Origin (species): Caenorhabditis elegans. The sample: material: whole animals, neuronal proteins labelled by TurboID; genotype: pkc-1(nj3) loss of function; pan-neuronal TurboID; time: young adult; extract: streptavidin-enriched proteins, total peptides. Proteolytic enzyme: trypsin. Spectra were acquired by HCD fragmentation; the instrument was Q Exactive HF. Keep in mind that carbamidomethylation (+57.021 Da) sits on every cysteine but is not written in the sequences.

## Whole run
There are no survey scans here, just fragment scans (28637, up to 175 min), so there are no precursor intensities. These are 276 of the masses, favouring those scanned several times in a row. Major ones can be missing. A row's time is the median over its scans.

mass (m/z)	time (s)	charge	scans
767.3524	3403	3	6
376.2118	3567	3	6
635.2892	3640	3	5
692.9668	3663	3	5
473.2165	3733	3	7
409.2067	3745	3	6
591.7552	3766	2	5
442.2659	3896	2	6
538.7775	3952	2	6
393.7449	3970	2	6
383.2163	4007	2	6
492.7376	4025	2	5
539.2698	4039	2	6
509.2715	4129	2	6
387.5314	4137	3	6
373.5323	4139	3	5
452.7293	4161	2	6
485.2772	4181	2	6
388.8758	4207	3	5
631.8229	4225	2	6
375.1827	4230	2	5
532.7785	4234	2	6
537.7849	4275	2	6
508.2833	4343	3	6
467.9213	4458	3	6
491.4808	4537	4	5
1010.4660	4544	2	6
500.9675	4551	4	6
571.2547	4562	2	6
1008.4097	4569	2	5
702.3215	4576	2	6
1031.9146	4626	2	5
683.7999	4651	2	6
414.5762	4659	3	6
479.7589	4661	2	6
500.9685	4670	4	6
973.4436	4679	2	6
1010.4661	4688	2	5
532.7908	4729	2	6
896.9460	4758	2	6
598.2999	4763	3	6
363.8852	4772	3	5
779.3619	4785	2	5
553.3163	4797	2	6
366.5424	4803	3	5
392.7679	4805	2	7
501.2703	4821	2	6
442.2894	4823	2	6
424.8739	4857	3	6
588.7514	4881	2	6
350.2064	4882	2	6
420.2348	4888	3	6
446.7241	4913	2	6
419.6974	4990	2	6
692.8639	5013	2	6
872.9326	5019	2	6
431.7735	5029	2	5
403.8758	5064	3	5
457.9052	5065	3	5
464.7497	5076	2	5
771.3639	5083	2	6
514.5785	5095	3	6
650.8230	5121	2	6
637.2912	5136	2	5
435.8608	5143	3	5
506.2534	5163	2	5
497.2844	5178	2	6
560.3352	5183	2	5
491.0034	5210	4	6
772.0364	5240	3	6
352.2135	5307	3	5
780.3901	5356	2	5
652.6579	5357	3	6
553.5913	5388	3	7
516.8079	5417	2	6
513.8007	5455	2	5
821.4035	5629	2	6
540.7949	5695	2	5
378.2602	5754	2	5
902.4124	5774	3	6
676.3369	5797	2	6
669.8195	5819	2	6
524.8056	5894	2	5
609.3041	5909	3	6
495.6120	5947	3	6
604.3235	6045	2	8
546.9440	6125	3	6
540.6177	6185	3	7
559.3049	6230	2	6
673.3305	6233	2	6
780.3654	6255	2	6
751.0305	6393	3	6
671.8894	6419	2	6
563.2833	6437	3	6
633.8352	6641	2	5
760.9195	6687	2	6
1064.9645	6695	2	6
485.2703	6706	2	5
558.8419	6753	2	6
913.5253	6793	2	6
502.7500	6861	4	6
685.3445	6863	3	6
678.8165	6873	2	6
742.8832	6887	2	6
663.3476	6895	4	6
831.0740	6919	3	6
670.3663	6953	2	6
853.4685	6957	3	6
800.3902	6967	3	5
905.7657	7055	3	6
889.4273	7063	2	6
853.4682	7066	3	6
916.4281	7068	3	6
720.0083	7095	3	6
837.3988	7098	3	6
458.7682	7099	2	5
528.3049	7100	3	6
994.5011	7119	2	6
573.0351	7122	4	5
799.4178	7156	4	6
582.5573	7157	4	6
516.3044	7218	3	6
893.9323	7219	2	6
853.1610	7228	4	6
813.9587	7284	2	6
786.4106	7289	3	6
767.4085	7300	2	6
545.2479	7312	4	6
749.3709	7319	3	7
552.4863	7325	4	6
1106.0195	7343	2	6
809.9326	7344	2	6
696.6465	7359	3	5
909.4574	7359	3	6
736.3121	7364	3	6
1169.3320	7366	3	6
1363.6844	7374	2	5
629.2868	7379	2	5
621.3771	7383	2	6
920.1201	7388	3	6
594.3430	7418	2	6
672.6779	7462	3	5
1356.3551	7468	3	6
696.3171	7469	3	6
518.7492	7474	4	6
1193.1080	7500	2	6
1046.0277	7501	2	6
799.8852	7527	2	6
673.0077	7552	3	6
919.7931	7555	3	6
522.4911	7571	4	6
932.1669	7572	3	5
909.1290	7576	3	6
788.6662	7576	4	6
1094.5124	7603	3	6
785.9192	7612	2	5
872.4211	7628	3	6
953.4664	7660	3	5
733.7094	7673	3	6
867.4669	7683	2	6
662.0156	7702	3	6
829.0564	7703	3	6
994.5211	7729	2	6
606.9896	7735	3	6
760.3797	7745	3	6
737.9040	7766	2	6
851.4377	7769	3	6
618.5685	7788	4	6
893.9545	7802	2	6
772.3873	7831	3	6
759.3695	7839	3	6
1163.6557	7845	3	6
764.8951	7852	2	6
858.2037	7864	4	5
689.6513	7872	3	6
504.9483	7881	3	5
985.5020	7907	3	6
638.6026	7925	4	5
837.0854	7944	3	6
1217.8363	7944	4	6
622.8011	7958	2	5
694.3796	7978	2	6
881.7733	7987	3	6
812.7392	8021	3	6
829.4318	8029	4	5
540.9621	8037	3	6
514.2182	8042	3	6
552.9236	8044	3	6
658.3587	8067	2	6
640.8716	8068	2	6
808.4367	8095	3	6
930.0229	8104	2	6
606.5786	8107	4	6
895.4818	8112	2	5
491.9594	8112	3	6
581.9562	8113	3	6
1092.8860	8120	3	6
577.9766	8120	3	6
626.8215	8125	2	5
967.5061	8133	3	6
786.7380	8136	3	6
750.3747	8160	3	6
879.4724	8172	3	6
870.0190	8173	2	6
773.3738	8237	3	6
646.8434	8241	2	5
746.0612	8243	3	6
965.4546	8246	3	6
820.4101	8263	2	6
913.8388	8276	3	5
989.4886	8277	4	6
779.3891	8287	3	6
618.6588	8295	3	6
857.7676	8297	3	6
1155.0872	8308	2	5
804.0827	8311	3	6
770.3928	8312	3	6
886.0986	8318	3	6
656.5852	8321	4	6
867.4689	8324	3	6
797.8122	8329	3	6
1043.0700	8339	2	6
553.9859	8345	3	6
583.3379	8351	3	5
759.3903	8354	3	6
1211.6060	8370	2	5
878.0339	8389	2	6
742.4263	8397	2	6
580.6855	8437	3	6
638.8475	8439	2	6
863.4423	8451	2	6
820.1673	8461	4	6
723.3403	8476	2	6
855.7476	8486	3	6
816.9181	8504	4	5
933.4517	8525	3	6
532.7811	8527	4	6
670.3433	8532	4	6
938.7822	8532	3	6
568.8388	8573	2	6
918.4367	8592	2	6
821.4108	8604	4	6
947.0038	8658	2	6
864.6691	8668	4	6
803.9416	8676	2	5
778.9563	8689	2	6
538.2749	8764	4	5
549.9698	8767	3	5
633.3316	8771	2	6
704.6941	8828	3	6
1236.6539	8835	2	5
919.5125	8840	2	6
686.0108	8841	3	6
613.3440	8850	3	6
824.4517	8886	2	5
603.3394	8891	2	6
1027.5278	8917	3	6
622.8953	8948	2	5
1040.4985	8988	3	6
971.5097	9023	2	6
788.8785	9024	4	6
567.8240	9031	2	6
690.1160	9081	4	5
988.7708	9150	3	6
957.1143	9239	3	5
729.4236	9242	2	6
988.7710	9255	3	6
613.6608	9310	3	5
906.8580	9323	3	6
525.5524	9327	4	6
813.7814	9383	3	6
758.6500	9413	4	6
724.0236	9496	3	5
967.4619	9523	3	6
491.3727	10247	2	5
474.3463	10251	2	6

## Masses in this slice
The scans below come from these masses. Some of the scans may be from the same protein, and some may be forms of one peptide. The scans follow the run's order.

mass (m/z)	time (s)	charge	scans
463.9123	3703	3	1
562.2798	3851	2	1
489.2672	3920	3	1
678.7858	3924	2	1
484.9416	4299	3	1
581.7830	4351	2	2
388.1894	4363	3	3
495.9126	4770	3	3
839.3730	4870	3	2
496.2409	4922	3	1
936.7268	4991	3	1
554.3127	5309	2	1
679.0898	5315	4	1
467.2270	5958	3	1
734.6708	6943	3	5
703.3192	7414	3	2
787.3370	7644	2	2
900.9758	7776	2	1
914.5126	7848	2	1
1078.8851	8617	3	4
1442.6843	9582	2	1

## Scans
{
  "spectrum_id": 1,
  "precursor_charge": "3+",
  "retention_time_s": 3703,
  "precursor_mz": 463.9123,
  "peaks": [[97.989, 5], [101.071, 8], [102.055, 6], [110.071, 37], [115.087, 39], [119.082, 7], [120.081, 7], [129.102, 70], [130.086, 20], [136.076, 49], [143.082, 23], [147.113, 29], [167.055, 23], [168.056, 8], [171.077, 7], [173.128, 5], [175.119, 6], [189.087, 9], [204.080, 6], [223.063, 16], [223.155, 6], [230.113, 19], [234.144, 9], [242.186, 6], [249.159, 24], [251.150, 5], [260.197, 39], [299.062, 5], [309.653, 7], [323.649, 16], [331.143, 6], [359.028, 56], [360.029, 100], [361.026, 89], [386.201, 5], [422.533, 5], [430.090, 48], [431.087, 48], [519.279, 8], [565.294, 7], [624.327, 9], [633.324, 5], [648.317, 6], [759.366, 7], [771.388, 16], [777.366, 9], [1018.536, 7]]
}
Ion assignments: 129.10 [y1-H2O]; 115.09 [a2]; 260.20 [y2]; 147.11 [y1]; 143.08 [b2]; 130.09 [y1-NH3]; 624.33 [y11++]; 777.37 [y7]; 101.07 [imm(Q)]; 519.28 [y5]; 1018.54 [y9]; 565.29 [y10-NH3++]; 759.37 [y7-H2O]; 648.32 [y6]; 102.06 [imm(E)]; 242.19 [y2-H2O]
Plausible peptides:
1. AATQLKEEGSDIK - confident, 99%
Source protein: Protein disulfide-isomerase 2 (pdi-2, Q17770)

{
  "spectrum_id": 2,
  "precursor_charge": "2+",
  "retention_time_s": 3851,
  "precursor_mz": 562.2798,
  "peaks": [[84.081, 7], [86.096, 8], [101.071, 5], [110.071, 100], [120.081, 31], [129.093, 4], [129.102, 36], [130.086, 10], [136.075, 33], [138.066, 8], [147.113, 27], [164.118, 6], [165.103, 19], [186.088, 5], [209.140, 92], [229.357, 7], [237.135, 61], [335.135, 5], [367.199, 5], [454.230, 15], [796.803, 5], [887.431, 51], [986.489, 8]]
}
Ion assignments: 110.07 [imm(H)]; 209.14 [a2]; 237.14 [b2]; 887.43 [y8]; 129.10 [y1-H2O]; 136.08 [imm(Y)]; 147.11 [y1]; 454.23 [y4]; 130.09 [y1-NH3]; 986.49 [y9]; 84.08 [imm(K-NH3)]; 367.20 [y3]; 335.14 [GNY internal]
Plausible peptides:
1. HVGNYVSGYK - confident, 99%
Source protein: FERM domain-containing protein (frm-4, Q95Q79)

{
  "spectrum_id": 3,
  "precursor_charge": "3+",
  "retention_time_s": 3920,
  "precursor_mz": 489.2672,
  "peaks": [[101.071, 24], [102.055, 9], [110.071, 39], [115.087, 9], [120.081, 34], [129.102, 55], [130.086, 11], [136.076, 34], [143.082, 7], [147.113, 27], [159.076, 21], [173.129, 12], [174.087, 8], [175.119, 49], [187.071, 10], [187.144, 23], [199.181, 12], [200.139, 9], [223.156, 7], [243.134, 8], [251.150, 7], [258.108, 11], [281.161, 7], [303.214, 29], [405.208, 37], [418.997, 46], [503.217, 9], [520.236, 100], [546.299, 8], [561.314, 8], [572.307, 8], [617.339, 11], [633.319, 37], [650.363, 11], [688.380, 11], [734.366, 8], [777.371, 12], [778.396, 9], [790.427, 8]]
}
Ion assignments: 175.12 [y1]; 110.07 [imm(H)]; 303.21 [y2]; 101.07 [imm(Q)]; 688.38 [y7]; 617.34 [y6]; 650.36 [b6]; 546.30 [y5]; 561.31 [b5-H2O]; 251.15 [b2]; 223.16 [a2]; 281.16 [b5-H2O++]
Plausible peptides:
1. HLLQSAQAAAGDKR - confident, 99%
Source protein: DIOX_N domain-containing protein (lin-40, O61907)

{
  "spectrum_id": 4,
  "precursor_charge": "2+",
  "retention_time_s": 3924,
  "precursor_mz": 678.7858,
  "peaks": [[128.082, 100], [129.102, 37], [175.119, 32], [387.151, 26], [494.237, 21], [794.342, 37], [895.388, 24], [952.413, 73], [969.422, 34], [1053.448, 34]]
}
Ion assignments: 952.41 [y10]; 794.34 [y8]; 1053.45 [y11]; 175.12 [y1]; 387.15 [b4-H2O]; 895.39 [y9]; 494.24 [y4]
Plausible peptides:
1. DSTTGTDGGAFGDR - probable, 90%
Source protein: Rootletin-like coiled-coil domain-containing protein (lfi-1, A0A5E4LWV7)

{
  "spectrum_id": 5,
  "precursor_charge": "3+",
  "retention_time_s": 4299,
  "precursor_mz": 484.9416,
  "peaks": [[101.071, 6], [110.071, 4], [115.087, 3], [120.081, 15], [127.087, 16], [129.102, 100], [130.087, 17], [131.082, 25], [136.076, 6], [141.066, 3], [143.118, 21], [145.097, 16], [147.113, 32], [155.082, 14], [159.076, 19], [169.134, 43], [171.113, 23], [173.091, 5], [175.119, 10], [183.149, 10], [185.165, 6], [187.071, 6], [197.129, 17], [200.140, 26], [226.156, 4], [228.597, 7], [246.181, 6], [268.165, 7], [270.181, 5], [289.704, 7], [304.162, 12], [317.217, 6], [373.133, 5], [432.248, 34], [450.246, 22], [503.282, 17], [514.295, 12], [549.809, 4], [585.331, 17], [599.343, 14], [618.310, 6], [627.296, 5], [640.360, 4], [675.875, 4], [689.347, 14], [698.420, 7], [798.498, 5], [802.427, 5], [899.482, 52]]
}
Ion assignments: 129.10 [y1-H2O]; 899.48 [y9]; 432.25 [y4]; 147.11 [y1]; 131.08 [a2]; 450.25 [y9++]; 159.08 [b2]; 503.28 [y5]; 130.09 [y1-NH3]; 599.34 [y12++]; 689.35 [y7]; 514.30 [y10++]; 268.17 [PVA internal]; 618.31 [y6]; 317.22 [y3]; 246.18 [y2]; 373.13 [ADAD internal]; 802.43 [y8]; 549.81 [y11++]; 141.07 [b2-H2O]
Plausible peptides:
1. TGPVAKPLADADAVK - confident, 99%
Source protein: Protein disulfide-isomerase 2 (pdi-2, Q17770)

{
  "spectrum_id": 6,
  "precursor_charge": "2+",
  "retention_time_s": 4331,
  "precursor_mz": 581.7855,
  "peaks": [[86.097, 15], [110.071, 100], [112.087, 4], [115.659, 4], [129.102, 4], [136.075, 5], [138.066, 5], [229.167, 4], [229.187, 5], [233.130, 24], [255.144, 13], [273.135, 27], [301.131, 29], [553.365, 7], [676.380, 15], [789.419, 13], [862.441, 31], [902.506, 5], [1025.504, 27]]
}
Ion assignments: 110.07 [imm(H)]; 862.44 [y7]; 301.13 [b2]; 1025.50 [y8]; 273.14 [a2]; 86.10 [imm(L/I)]; 676.38 [y5]; 255.14 [y2-NH3]; 136.08 [imm(Y)]; 112.09 [imm(R-NH3)]
Plausible peptides:
1. HYADQLYPR - probable, 90%
Source protein: TEStin (Human testis-derived transcript) homolog (tes-1, Q17525)

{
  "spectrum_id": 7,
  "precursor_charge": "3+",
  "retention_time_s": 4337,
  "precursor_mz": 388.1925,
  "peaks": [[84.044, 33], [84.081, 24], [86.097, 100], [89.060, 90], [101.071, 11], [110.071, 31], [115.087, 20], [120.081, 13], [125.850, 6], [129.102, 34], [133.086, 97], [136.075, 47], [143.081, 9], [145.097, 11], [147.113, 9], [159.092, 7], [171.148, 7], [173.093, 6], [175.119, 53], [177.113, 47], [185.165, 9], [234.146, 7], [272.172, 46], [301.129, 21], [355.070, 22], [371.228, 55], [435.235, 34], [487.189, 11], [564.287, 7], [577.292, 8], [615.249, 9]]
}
Ion assignments: 86.10 [imm(L/I)]; 175.12 [y1]; 136.08 [imm(Y)]; 272.17 [y2]; 435.24 [y3]; 84.04 [imm(Q-NH3)]; 110.07 [imm(H)]; 301.13 [b2]; 487.19 [b4]; 101.07 [imm(Q)]; 615.25 [b5]
Plausible peptides:
1. HYADQLYPR - confident, 99%
Source protein: TEStin (Human testis-derived transcript) homolog (tes-1, Q17525)

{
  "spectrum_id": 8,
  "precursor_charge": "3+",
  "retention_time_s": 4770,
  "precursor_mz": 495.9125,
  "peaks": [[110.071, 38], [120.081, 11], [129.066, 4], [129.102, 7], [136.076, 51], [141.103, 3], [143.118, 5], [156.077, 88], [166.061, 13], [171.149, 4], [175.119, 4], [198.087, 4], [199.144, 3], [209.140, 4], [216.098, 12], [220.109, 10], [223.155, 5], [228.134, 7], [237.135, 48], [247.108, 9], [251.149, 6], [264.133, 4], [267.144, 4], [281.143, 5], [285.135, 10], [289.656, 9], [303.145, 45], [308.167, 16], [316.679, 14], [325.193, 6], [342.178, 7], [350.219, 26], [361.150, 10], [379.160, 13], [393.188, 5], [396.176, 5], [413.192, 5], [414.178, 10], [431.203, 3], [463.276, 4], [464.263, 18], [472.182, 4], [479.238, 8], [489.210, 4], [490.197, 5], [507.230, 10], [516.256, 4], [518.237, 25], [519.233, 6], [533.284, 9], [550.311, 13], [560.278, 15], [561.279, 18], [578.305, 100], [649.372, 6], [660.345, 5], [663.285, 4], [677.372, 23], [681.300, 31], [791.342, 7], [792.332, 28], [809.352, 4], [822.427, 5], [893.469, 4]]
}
Ion assignments: 578.31 [b5]; 156.08 [y1]; 136.08 [imm(Y)]; 237.14 [b2]; 303.15 [y2]; 110.07 [imm(H)]; 681.30 [y5]; 792.33 [y6-NH3]; 350.22 [b3]; 518.24 [y4]; 677.37 [b6]; 464.26 [b4]; 561.28 [b5-NH3]; 550.31 [a5]; 379.16 [QYS internal]; 216.10 [SQ internal]; 120.08 [imm(F)]; 361.15 [QYS-H2O internal]; 414.18 [y3-NH3]; 285.14 [y2-H2O]; 289.66 [b5++]; 479.24 [HINN internal]; 228.13 [IN internal]; 791.34 [y6-H2O]; 342.18 [INN internal]; 251.15 [HI internal]; 413.19 [y3-H2O]; 281.14 [b5-NH3++]; 396.18 [y6-H2O++]; 223.16 [HI-CO internal]; 660.35 [b6-NH3]; 663.29 [y5-H2O]; 209.14 [a2]; 809.35 [y6]; 198.09 [SQ-H2O internal]; 431.20 [y3]
Plausible peptides:
1. VHINNVQYSQFH - confident, 99%
Source protein: Galectin (lec-9, G5EC10)

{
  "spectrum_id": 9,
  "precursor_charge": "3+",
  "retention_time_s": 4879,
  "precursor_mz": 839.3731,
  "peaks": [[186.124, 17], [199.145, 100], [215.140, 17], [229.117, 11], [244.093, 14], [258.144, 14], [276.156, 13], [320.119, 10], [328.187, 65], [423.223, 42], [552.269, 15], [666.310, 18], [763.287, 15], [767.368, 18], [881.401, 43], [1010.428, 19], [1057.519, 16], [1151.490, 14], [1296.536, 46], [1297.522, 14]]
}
Ion assignments: 199.15 [b2]; 328.19 [b3]; 1296.54 [y11]; 881.40 [y7]; 423.22 [y3]; 666.31 [y5]; 186.12 [GK internal]; 1057.52 [b10]; 552.27 [y4]; 258.14 [y2-H2O]; 244.09 [NE internal]; 276.16 [y2]; 229.12 [VE internal]
Plausible peptides:
1. VVEIGKDSDNYGDNENTNEFEK - confident, 99%
Source protein: TEStin (Human testis-derived transcript) homolog (tes-1, Q17525)

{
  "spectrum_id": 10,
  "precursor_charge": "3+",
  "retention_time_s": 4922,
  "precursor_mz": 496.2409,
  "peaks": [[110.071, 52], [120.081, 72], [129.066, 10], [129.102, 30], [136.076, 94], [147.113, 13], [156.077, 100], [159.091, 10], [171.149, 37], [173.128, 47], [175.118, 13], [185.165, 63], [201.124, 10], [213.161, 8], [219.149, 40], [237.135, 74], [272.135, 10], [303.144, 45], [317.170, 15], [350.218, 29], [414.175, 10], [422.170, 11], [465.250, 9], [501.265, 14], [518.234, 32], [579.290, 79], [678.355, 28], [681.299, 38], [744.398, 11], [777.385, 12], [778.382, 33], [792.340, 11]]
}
Relative to scan 8, the neutral mass is about 0.99 Da heavier. Shared peaks include that scan's b2, b3, y1, y2, y4 and y5. Shifted by that mass: scan 8's b4 to 465.25, b5 to 579.29, b6 to 678.36.
Ion assignments: 156.08 [y1]; 136.08 [imm(Y)]; 579.29 [b5]; 237.14 [b2]; 120.08 [imm(F)]; 110.07 [imm(H)]; 303.14 [y2]; 681.30 [y5]; 518.23 [y4]; 350.22 [b3]; 678.36 [b6]; 792.34 [y6-NH3]; 414.18 [y3-NH3]; 465.25 [b4]
Plausible peptides:
1. VHIN(deam)NVQYSQFH - possible, 50%
2. VHINN(deam)VQYSQFH - possible, 45%
Source protein: Galectin (lec-9, G5EC10)

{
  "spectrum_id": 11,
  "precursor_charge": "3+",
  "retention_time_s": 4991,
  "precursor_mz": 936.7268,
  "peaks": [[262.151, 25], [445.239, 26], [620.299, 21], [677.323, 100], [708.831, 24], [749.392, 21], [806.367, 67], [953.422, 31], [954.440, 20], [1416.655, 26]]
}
Ion assignments: 677.32 [y6]; 806.37 [y7]; 953.42 [y8]; 262.15 [y2]; 749.39 [b7]; 620.30 [y5]
Plausible peptides:
1. VLHDLGNTTGEEDDDDEFEGQETSR - probable, 90%
Source protein: LEM protein 2 (lem-2, Q9XTB5)

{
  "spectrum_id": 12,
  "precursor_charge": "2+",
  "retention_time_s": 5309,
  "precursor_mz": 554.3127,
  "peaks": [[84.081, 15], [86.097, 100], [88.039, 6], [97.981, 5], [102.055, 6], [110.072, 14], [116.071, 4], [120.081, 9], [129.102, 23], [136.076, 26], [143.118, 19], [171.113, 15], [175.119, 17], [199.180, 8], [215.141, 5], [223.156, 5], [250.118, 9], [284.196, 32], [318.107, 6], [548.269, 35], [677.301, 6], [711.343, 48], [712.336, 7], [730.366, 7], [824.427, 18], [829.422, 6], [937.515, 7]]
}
Ion assignments: 86.10 [imm(L/I)]; 711.34 [y6]; 548.27 [y5]; 284.20 [b3]; 136.08 [imm(Y)]; 143.12 [a2]; 824.43 [y7]; 175.12 [y1]; 171.11 [b2]; 937.52 [y8]
Plausible peptides:
1. GILIYTGQSR - confident, 99%
Source protein: FERM domain-containing protein (frm-4, Q95Q79)

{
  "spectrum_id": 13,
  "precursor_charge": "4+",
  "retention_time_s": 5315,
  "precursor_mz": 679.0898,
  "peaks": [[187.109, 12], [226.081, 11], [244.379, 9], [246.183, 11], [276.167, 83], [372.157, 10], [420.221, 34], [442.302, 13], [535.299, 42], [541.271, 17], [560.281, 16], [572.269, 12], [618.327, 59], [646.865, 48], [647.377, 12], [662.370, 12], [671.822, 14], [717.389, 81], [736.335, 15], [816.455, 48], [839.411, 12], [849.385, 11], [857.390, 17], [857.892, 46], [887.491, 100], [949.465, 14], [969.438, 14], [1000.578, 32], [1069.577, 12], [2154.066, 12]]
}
Ion assignments: 887.49 [y8]; 276.17 [y2]; 717.39 [y6]; 618.33 [y5]; 816.46 [y7]; 1000.58 [y9]; 857.39 [b15++]; 541.27 [b5]; 736.34 [b13++]; 671.82 [b12++]; 949.47 [b17++]
Plausible peptides:
1. RAPTDEEKASEQENQLAVVNLDTR - probable, 90%
Source protein: Aspartate--tRNA ligase, cytoplasmic (dars-1, Q03577)

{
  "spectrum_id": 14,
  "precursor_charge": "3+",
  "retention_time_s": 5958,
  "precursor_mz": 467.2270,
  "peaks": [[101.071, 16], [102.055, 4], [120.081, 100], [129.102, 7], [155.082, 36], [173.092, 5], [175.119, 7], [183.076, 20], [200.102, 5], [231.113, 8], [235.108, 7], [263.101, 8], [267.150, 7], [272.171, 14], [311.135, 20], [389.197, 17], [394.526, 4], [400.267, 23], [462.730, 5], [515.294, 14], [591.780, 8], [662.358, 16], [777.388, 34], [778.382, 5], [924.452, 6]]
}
Ion assignments: 120.08 [imm(F)]; 777.39 [y6]; 400.27 [y3]; 183.08 [b2-H2O]; 311.14 [b3-H2O]; 389.20 [y6++]; 101.07 [imm(Q)]; 662.36 [y5]; 272.17 [y2]; 515.29 [y4]; 591.78 [y9-NH3++]; 263.10 [FD internal]; 175.12 [y1]; 235.11 [FD-CO internal]; 924.45 [y7]; 462.73 [y7++]; 173.09 [a2]; 200.10 [AQ internal]; 102.06 [a1]
Plausible peptides:
1. EAQFFDFDKPR - confident, 99%
Source protein: SCP domain-containing protein (CELE_F57B7.2, B6EU60)

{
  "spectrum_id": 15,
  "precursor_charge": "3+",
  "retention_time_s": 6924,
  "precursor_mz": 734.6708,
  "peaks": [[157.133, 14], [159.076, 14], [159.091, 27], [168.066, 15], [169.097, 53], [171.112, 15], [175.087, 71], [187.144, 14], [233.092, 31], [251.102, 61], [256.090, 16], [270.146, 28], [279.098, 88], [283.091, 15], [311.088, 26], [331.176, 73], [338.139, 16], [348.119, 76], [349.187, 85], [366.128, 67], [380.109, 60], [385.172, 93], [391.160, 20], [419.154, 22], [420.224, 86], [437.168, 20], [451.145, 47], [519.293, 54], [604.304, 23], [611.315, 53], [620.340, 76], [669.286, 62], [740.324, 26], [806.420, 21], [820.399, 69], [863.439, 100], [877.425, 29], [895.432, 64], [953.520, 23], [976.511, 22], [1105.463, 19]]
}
Ion assignments: none
Plausible peptides: no peptide assigned

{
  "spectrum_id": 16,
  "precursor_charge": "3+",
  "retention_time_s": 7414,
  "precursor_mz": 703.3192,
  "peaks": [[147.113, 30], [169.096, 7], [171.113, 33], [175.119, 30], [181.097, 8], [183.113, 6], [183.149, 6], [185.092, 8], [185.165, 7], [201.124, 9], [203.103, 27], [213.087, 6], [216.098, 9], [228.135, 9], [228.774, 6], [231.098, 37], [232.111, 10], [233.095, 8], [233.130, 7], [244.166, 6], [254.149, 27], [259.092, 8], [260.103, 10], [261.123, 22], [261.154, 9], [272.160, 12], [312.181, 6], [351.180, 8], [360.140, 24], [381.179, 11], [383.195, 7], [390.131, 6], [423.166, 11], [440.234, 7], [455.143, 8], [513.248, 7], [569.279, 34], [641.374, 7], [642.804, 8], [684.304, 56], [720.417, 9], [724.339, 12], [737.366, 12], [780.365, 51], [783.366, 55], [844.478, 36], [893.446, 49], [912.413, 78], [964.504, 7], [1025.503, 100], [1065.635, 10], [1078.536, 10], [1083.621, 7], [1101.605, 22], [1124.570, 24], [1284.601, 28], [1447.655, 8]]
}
Ion assignments: 1025.50 [y8]; 912.41 [y7]; 684.30 [y5]; 783.37 [y6]; 231.10 [TE internal]; 569.28 [y4]; 171.11 [b2]; 175.12 [y1]; 1284.60 [y10]; 203.10 [TE-CO internal]; 254.15 [b3-H2O]; 1124.57 [y9]; 360.14 [TEE internal]; 724.34 [y11++]; 272.16 [b3]; 423.17 [YCV internal]; 259.09 [EE internal]; 1447.66 [y11]; 455.14 [MYC internal]; 642.80 [y10++]; 440.23 [y3]; 513.25 [y8++]; 383.20 [b4-H2O]; 312.18 [y2]; 244.17 [a3]; 390.13 [EEM internal]; 213.09 [TE-H2O internal]
Plausible peptides:
1. GLTEEMYCVLEVDEQHR - confident, 99%
Source protein: Rho GTPase-activating protein syd-1 (syd-1, Q86NH1)

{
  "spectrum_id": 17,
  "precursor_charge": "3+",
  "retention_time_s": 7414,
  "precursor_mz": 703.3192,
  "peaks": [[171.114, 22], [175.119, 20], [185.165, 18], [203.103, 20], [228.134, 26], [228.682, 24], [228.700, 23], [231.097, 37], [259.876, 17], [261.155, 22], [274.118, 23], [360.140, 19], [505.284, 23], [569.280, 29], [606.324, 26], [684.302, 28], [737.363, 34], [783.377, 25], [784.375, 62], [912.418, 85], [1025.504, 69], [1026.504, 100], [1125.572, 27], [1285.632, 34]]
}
The same precursor as scan 16 and at about the same time. The peaks in common include that scan's b2, y1, y4, y5, y6, y7 and y8.
Ion assignments: 912.42 [y7]; 1025.50 [y8]; 569.28 [y4]; 684.30 [y5]; 783.38 [y6]; 171.11 [b2]; 175.12 [y1]; 360.14 [TEE internal]
Plausible peptides:
1. GLTEEMYCVLEVDEQHR - probable, 90%
Source protein: Rho GTPase-activating protein syd-1 (syd-1, Q86NH1)

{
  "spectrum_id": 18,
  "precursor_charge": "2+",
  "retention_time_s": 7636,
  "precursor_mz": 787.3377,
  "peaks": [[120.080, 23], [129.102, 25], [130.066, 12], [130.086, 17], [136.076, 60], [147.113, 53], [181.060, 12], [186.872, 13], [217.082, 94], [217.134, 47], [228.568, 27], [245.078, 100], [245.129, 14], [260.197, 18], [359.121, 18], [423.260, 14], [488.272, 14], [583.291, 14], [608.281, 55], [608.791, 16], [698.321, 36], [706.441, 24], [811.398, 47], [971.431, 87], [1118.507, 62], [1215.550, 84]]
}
Ion assignments: 245.08 [b2]; 217.08 [a2]; 971.43 [y7]; 1215.55 [y9]; 1118.51 [y8]; 136.08 [imm(Y)]; 608.28 [y9++]; 147.11 [y1]; 217.13 [PF-CO internal]; 811.40 [y6]; 698.32 [y5]; 129.10 [y1-H2O]; 120.08 [imm(F)]; 260.20 [y2]; 359.12 [b3]; 130.09 [y1-NH3]; 245.13 [PF internal]; 583.29 [y4]; 423.26 [y3]
Plausible peptides:
1. DENPFCLDCYLK - confident, 99%
Source protein: TEStin (Human testis-derived transcript) homolog (tes-1, Q17525)

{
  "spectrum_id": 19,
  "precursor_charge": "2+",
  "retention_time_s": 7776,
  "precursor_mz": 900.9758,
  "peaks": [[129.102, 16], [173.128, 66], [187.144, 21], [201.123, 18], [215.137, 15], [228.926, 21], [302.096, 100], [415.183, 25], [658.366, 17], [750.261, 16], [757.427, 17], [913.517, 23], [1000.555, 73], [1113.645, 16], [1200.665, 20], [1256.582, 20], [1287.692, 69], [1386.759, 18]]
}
Ion assignments: 302.10 [b3]; 1000.56 [y9]; 1287.69 [y12]; 173.13 [SL-CO internal]; 415.18 [b4]; 913.52 [y8]; 1200.67 [y11]; 201.12 [SL internal]; 1386.76 [y13]; 658.37 [y5]; 757.43 [y6]; 1113.65 [y10]
Plausible peptides:
1. DGEIVSSLSGVVQQLNR - confident, 99%
Source protein: Exosome complex component RRP4 homolog (exos-2, Q95XD0)

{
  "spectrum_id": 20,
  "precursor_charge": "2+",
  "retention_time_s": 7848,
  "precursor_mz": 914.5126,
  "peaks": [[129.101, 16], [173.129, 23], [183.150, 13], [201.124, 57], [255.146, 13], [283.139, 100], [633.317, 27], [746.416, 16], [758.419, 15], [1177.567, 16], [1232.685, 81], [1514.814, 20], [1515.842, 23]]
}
Ion assignments: 283.14 [PGQ internal]; 1232.69 [y11]; 201.12 [b2]; 633.32 [y6]; 173.13 [a2]; 1514.81 [y14]; 746.42 [y7]; 129.10 [y1-H2O]
Plausible peptides:
1. SLIPGQPIYLIGIDSNK - probable, 90%
Source protein: WD_REPEATS_REGION domain-containing protein (CELE_K05C4.5, Q9XUU8)

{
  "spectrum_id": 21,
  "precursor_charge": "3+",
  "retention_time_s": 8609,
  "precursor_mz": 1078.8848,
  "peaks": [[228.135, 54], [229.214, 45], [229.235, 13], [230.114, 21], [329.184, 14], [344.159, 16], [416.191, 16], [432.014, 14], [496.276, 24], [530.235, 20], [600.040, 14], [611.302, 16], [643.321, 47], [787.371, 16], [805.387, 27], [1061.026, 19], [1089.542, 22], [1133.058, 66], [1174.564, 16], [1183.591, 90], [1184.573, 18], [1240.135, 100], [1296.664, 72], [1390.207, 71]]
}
Ion assignments: 1240.14 [y23++]; 1183.59 [y22++]; 1296.66 [y24++]; 1133.06 [y21++]; 228.14 [b2]; 643.32 [b5]; 805.39 [y7]; 496.28 [y4]; 1089.54 [y20++]; 230.11 [TQ internal]; 530.24 [NTQW internal]; 1061.03 [y19++]; 344.16 [NTQ internal]; 416.19 [TQW internal]; 611.30 [y5]; 1174.56 [y22-H2O++]; 787.37 [y7-H2O]; 329.18 [b3]
Plausible peptides:
1. INTQWLLTSGTTEANAWK(me)STLVGHDTFTK - unlikely, 20%
2. INTQWLLTSGTTE(me)ANAWKSTLVGHDTFTK - unlikely, 15%
Source protein: Streptavidin (P22629, Streptomyces avidinii), a common contaminant, if the peptide is right

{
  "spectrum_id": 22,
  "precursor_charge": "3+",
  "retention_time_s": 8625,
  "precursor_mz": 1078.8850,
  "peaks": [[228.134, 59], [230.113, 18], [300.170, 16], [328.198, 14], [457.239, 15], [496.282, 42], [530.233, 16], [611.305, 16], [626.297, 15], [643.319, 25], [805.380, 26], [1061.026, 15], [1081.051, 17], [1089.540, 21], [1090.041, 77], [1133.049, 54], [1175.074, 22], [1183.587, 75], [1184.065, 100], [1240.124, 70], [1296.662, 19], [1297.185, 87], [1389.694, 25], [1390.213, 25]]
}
Ion assignments: 1183.59 [y22++]; 1240.12 [y23++]; 228.13 [b2]; 1133.05 [y21++]; 496.28 [y4]; 805.38 [y7]; 1389.69 [y25++]; 643.32 [b5]; 1175.07 [y22-NH3++]; 1089.54 [y20++]; 1296.66 [y24++]; 230.11 [TQ internal]; 1081.05 [y20-NH3++]; 611.31 [y5]; 300.17 [WL internal]; 530.23 [NTQW internal]; 457.24 [b4]; 1061.03 [y19++]; 626.30 [b5-NH3]
Plausible peptides:
1. INTQWLLTSGTTEANAWK(me)STLVGHDTFTK - unlikely, 20%
2. INTQWLLTSGTTE(me)ANAWKSTLVGHDTFTK - unlikely, 15%
Source protein: Streptavidin (P22629, Streptomyces avidinii), a common contaminant, if the peptide is right

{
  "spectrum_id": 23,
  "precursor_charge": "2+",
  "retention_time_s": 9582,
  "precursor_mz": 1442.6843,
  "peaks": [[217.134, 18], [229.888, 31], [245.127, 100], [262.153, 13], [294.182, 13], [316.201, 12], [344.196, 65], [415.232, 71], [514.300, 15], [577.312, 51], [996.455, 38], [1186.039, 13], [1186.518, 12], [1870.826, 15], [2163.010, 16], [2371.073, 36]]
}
Ion assignments: none
Plausible peptides: unknown

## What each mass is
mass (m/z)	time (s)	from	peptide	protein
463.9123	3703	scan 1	AATQLKEEGSDIK	pdi-2
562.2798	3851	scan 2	HVGNYVSGYK	frm-4
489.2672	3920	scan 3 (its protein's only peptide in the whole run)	HLLQSAQAAAGDKR	lin-40 (rests on one peptide)
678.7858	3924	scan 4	DSTTGTDGGAFGDR	lfi-1
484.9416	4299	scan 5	TGPVAKPLADADAVK	pdi-2
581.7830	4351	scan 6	HYADQLYPR	tes-1
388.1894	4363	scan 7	HYADQLYPR	tes-1
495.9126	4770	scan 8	VHINNVQYSQFH	lec-9
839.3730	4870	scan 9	VVEIGKDSDNYGDNENTNEFEK	tes-1
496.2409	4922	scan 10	VHIN(deam)NVQYSQFH (site uncertain)	lec-9
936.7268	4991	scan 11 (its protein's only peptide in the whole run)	VLHDLGNTTGEEDDDDEFEGQETSR	lem-2 (rests on one peptide)
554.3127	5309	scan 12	GILIYTGQSR	frm-4
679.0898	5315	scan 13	RAPTDEEKASEQENQLAVVNLDTR	dars-1
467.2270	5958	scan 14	EAQFFDFDKPR	SCP domain-containing protein (B6EU60)
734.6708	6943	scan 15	not assigned	-
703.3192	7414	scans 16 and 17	GLTEEMYCVLEVDEQHR	syd-1
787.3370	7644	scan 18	DENPFCLDCYLK	tes-1
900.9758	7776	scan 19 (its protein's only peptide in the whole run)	DGEIVSSLSGVVQQLNR	exos-2 (rests on one peptide)
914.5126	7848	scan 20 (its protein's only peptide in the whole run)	SLIPGQPIYLIGIDSNK	WD_REPEATS_REGION domain-containing protein (Q9XUU8) (rests on one peptide)
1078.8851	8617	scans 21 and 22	INTQWLLTSGTTEANAWK(me)STLVGHDTFTK (only a guess)	Streptavidin (P22629) of Streptomyces avidinii, a contaminant, if the peptide is right
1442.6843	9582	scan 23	not assigned	-

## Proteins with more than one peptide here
- Scans 1 and 5: 2 peptides of Protein disulfide-isomerase 2 (pdi-2, Q17770). These scans cover residues 65-77 and 129-143 of its 493 residues.
- Scans 2 and 12: 2 peptides of FERM domain-containing protein (frm-4, Q95Q79). These scans cover residues 175-184 and 250-259 of its 643 residues.
- Scans 6, 7, 9 and 18: 3 peptides of TEStin (Human testis-derived transcript) homolog (tes-1, Q17525). These scans cover residues 235-256, 328-336 and 380-391 of its 465 residues.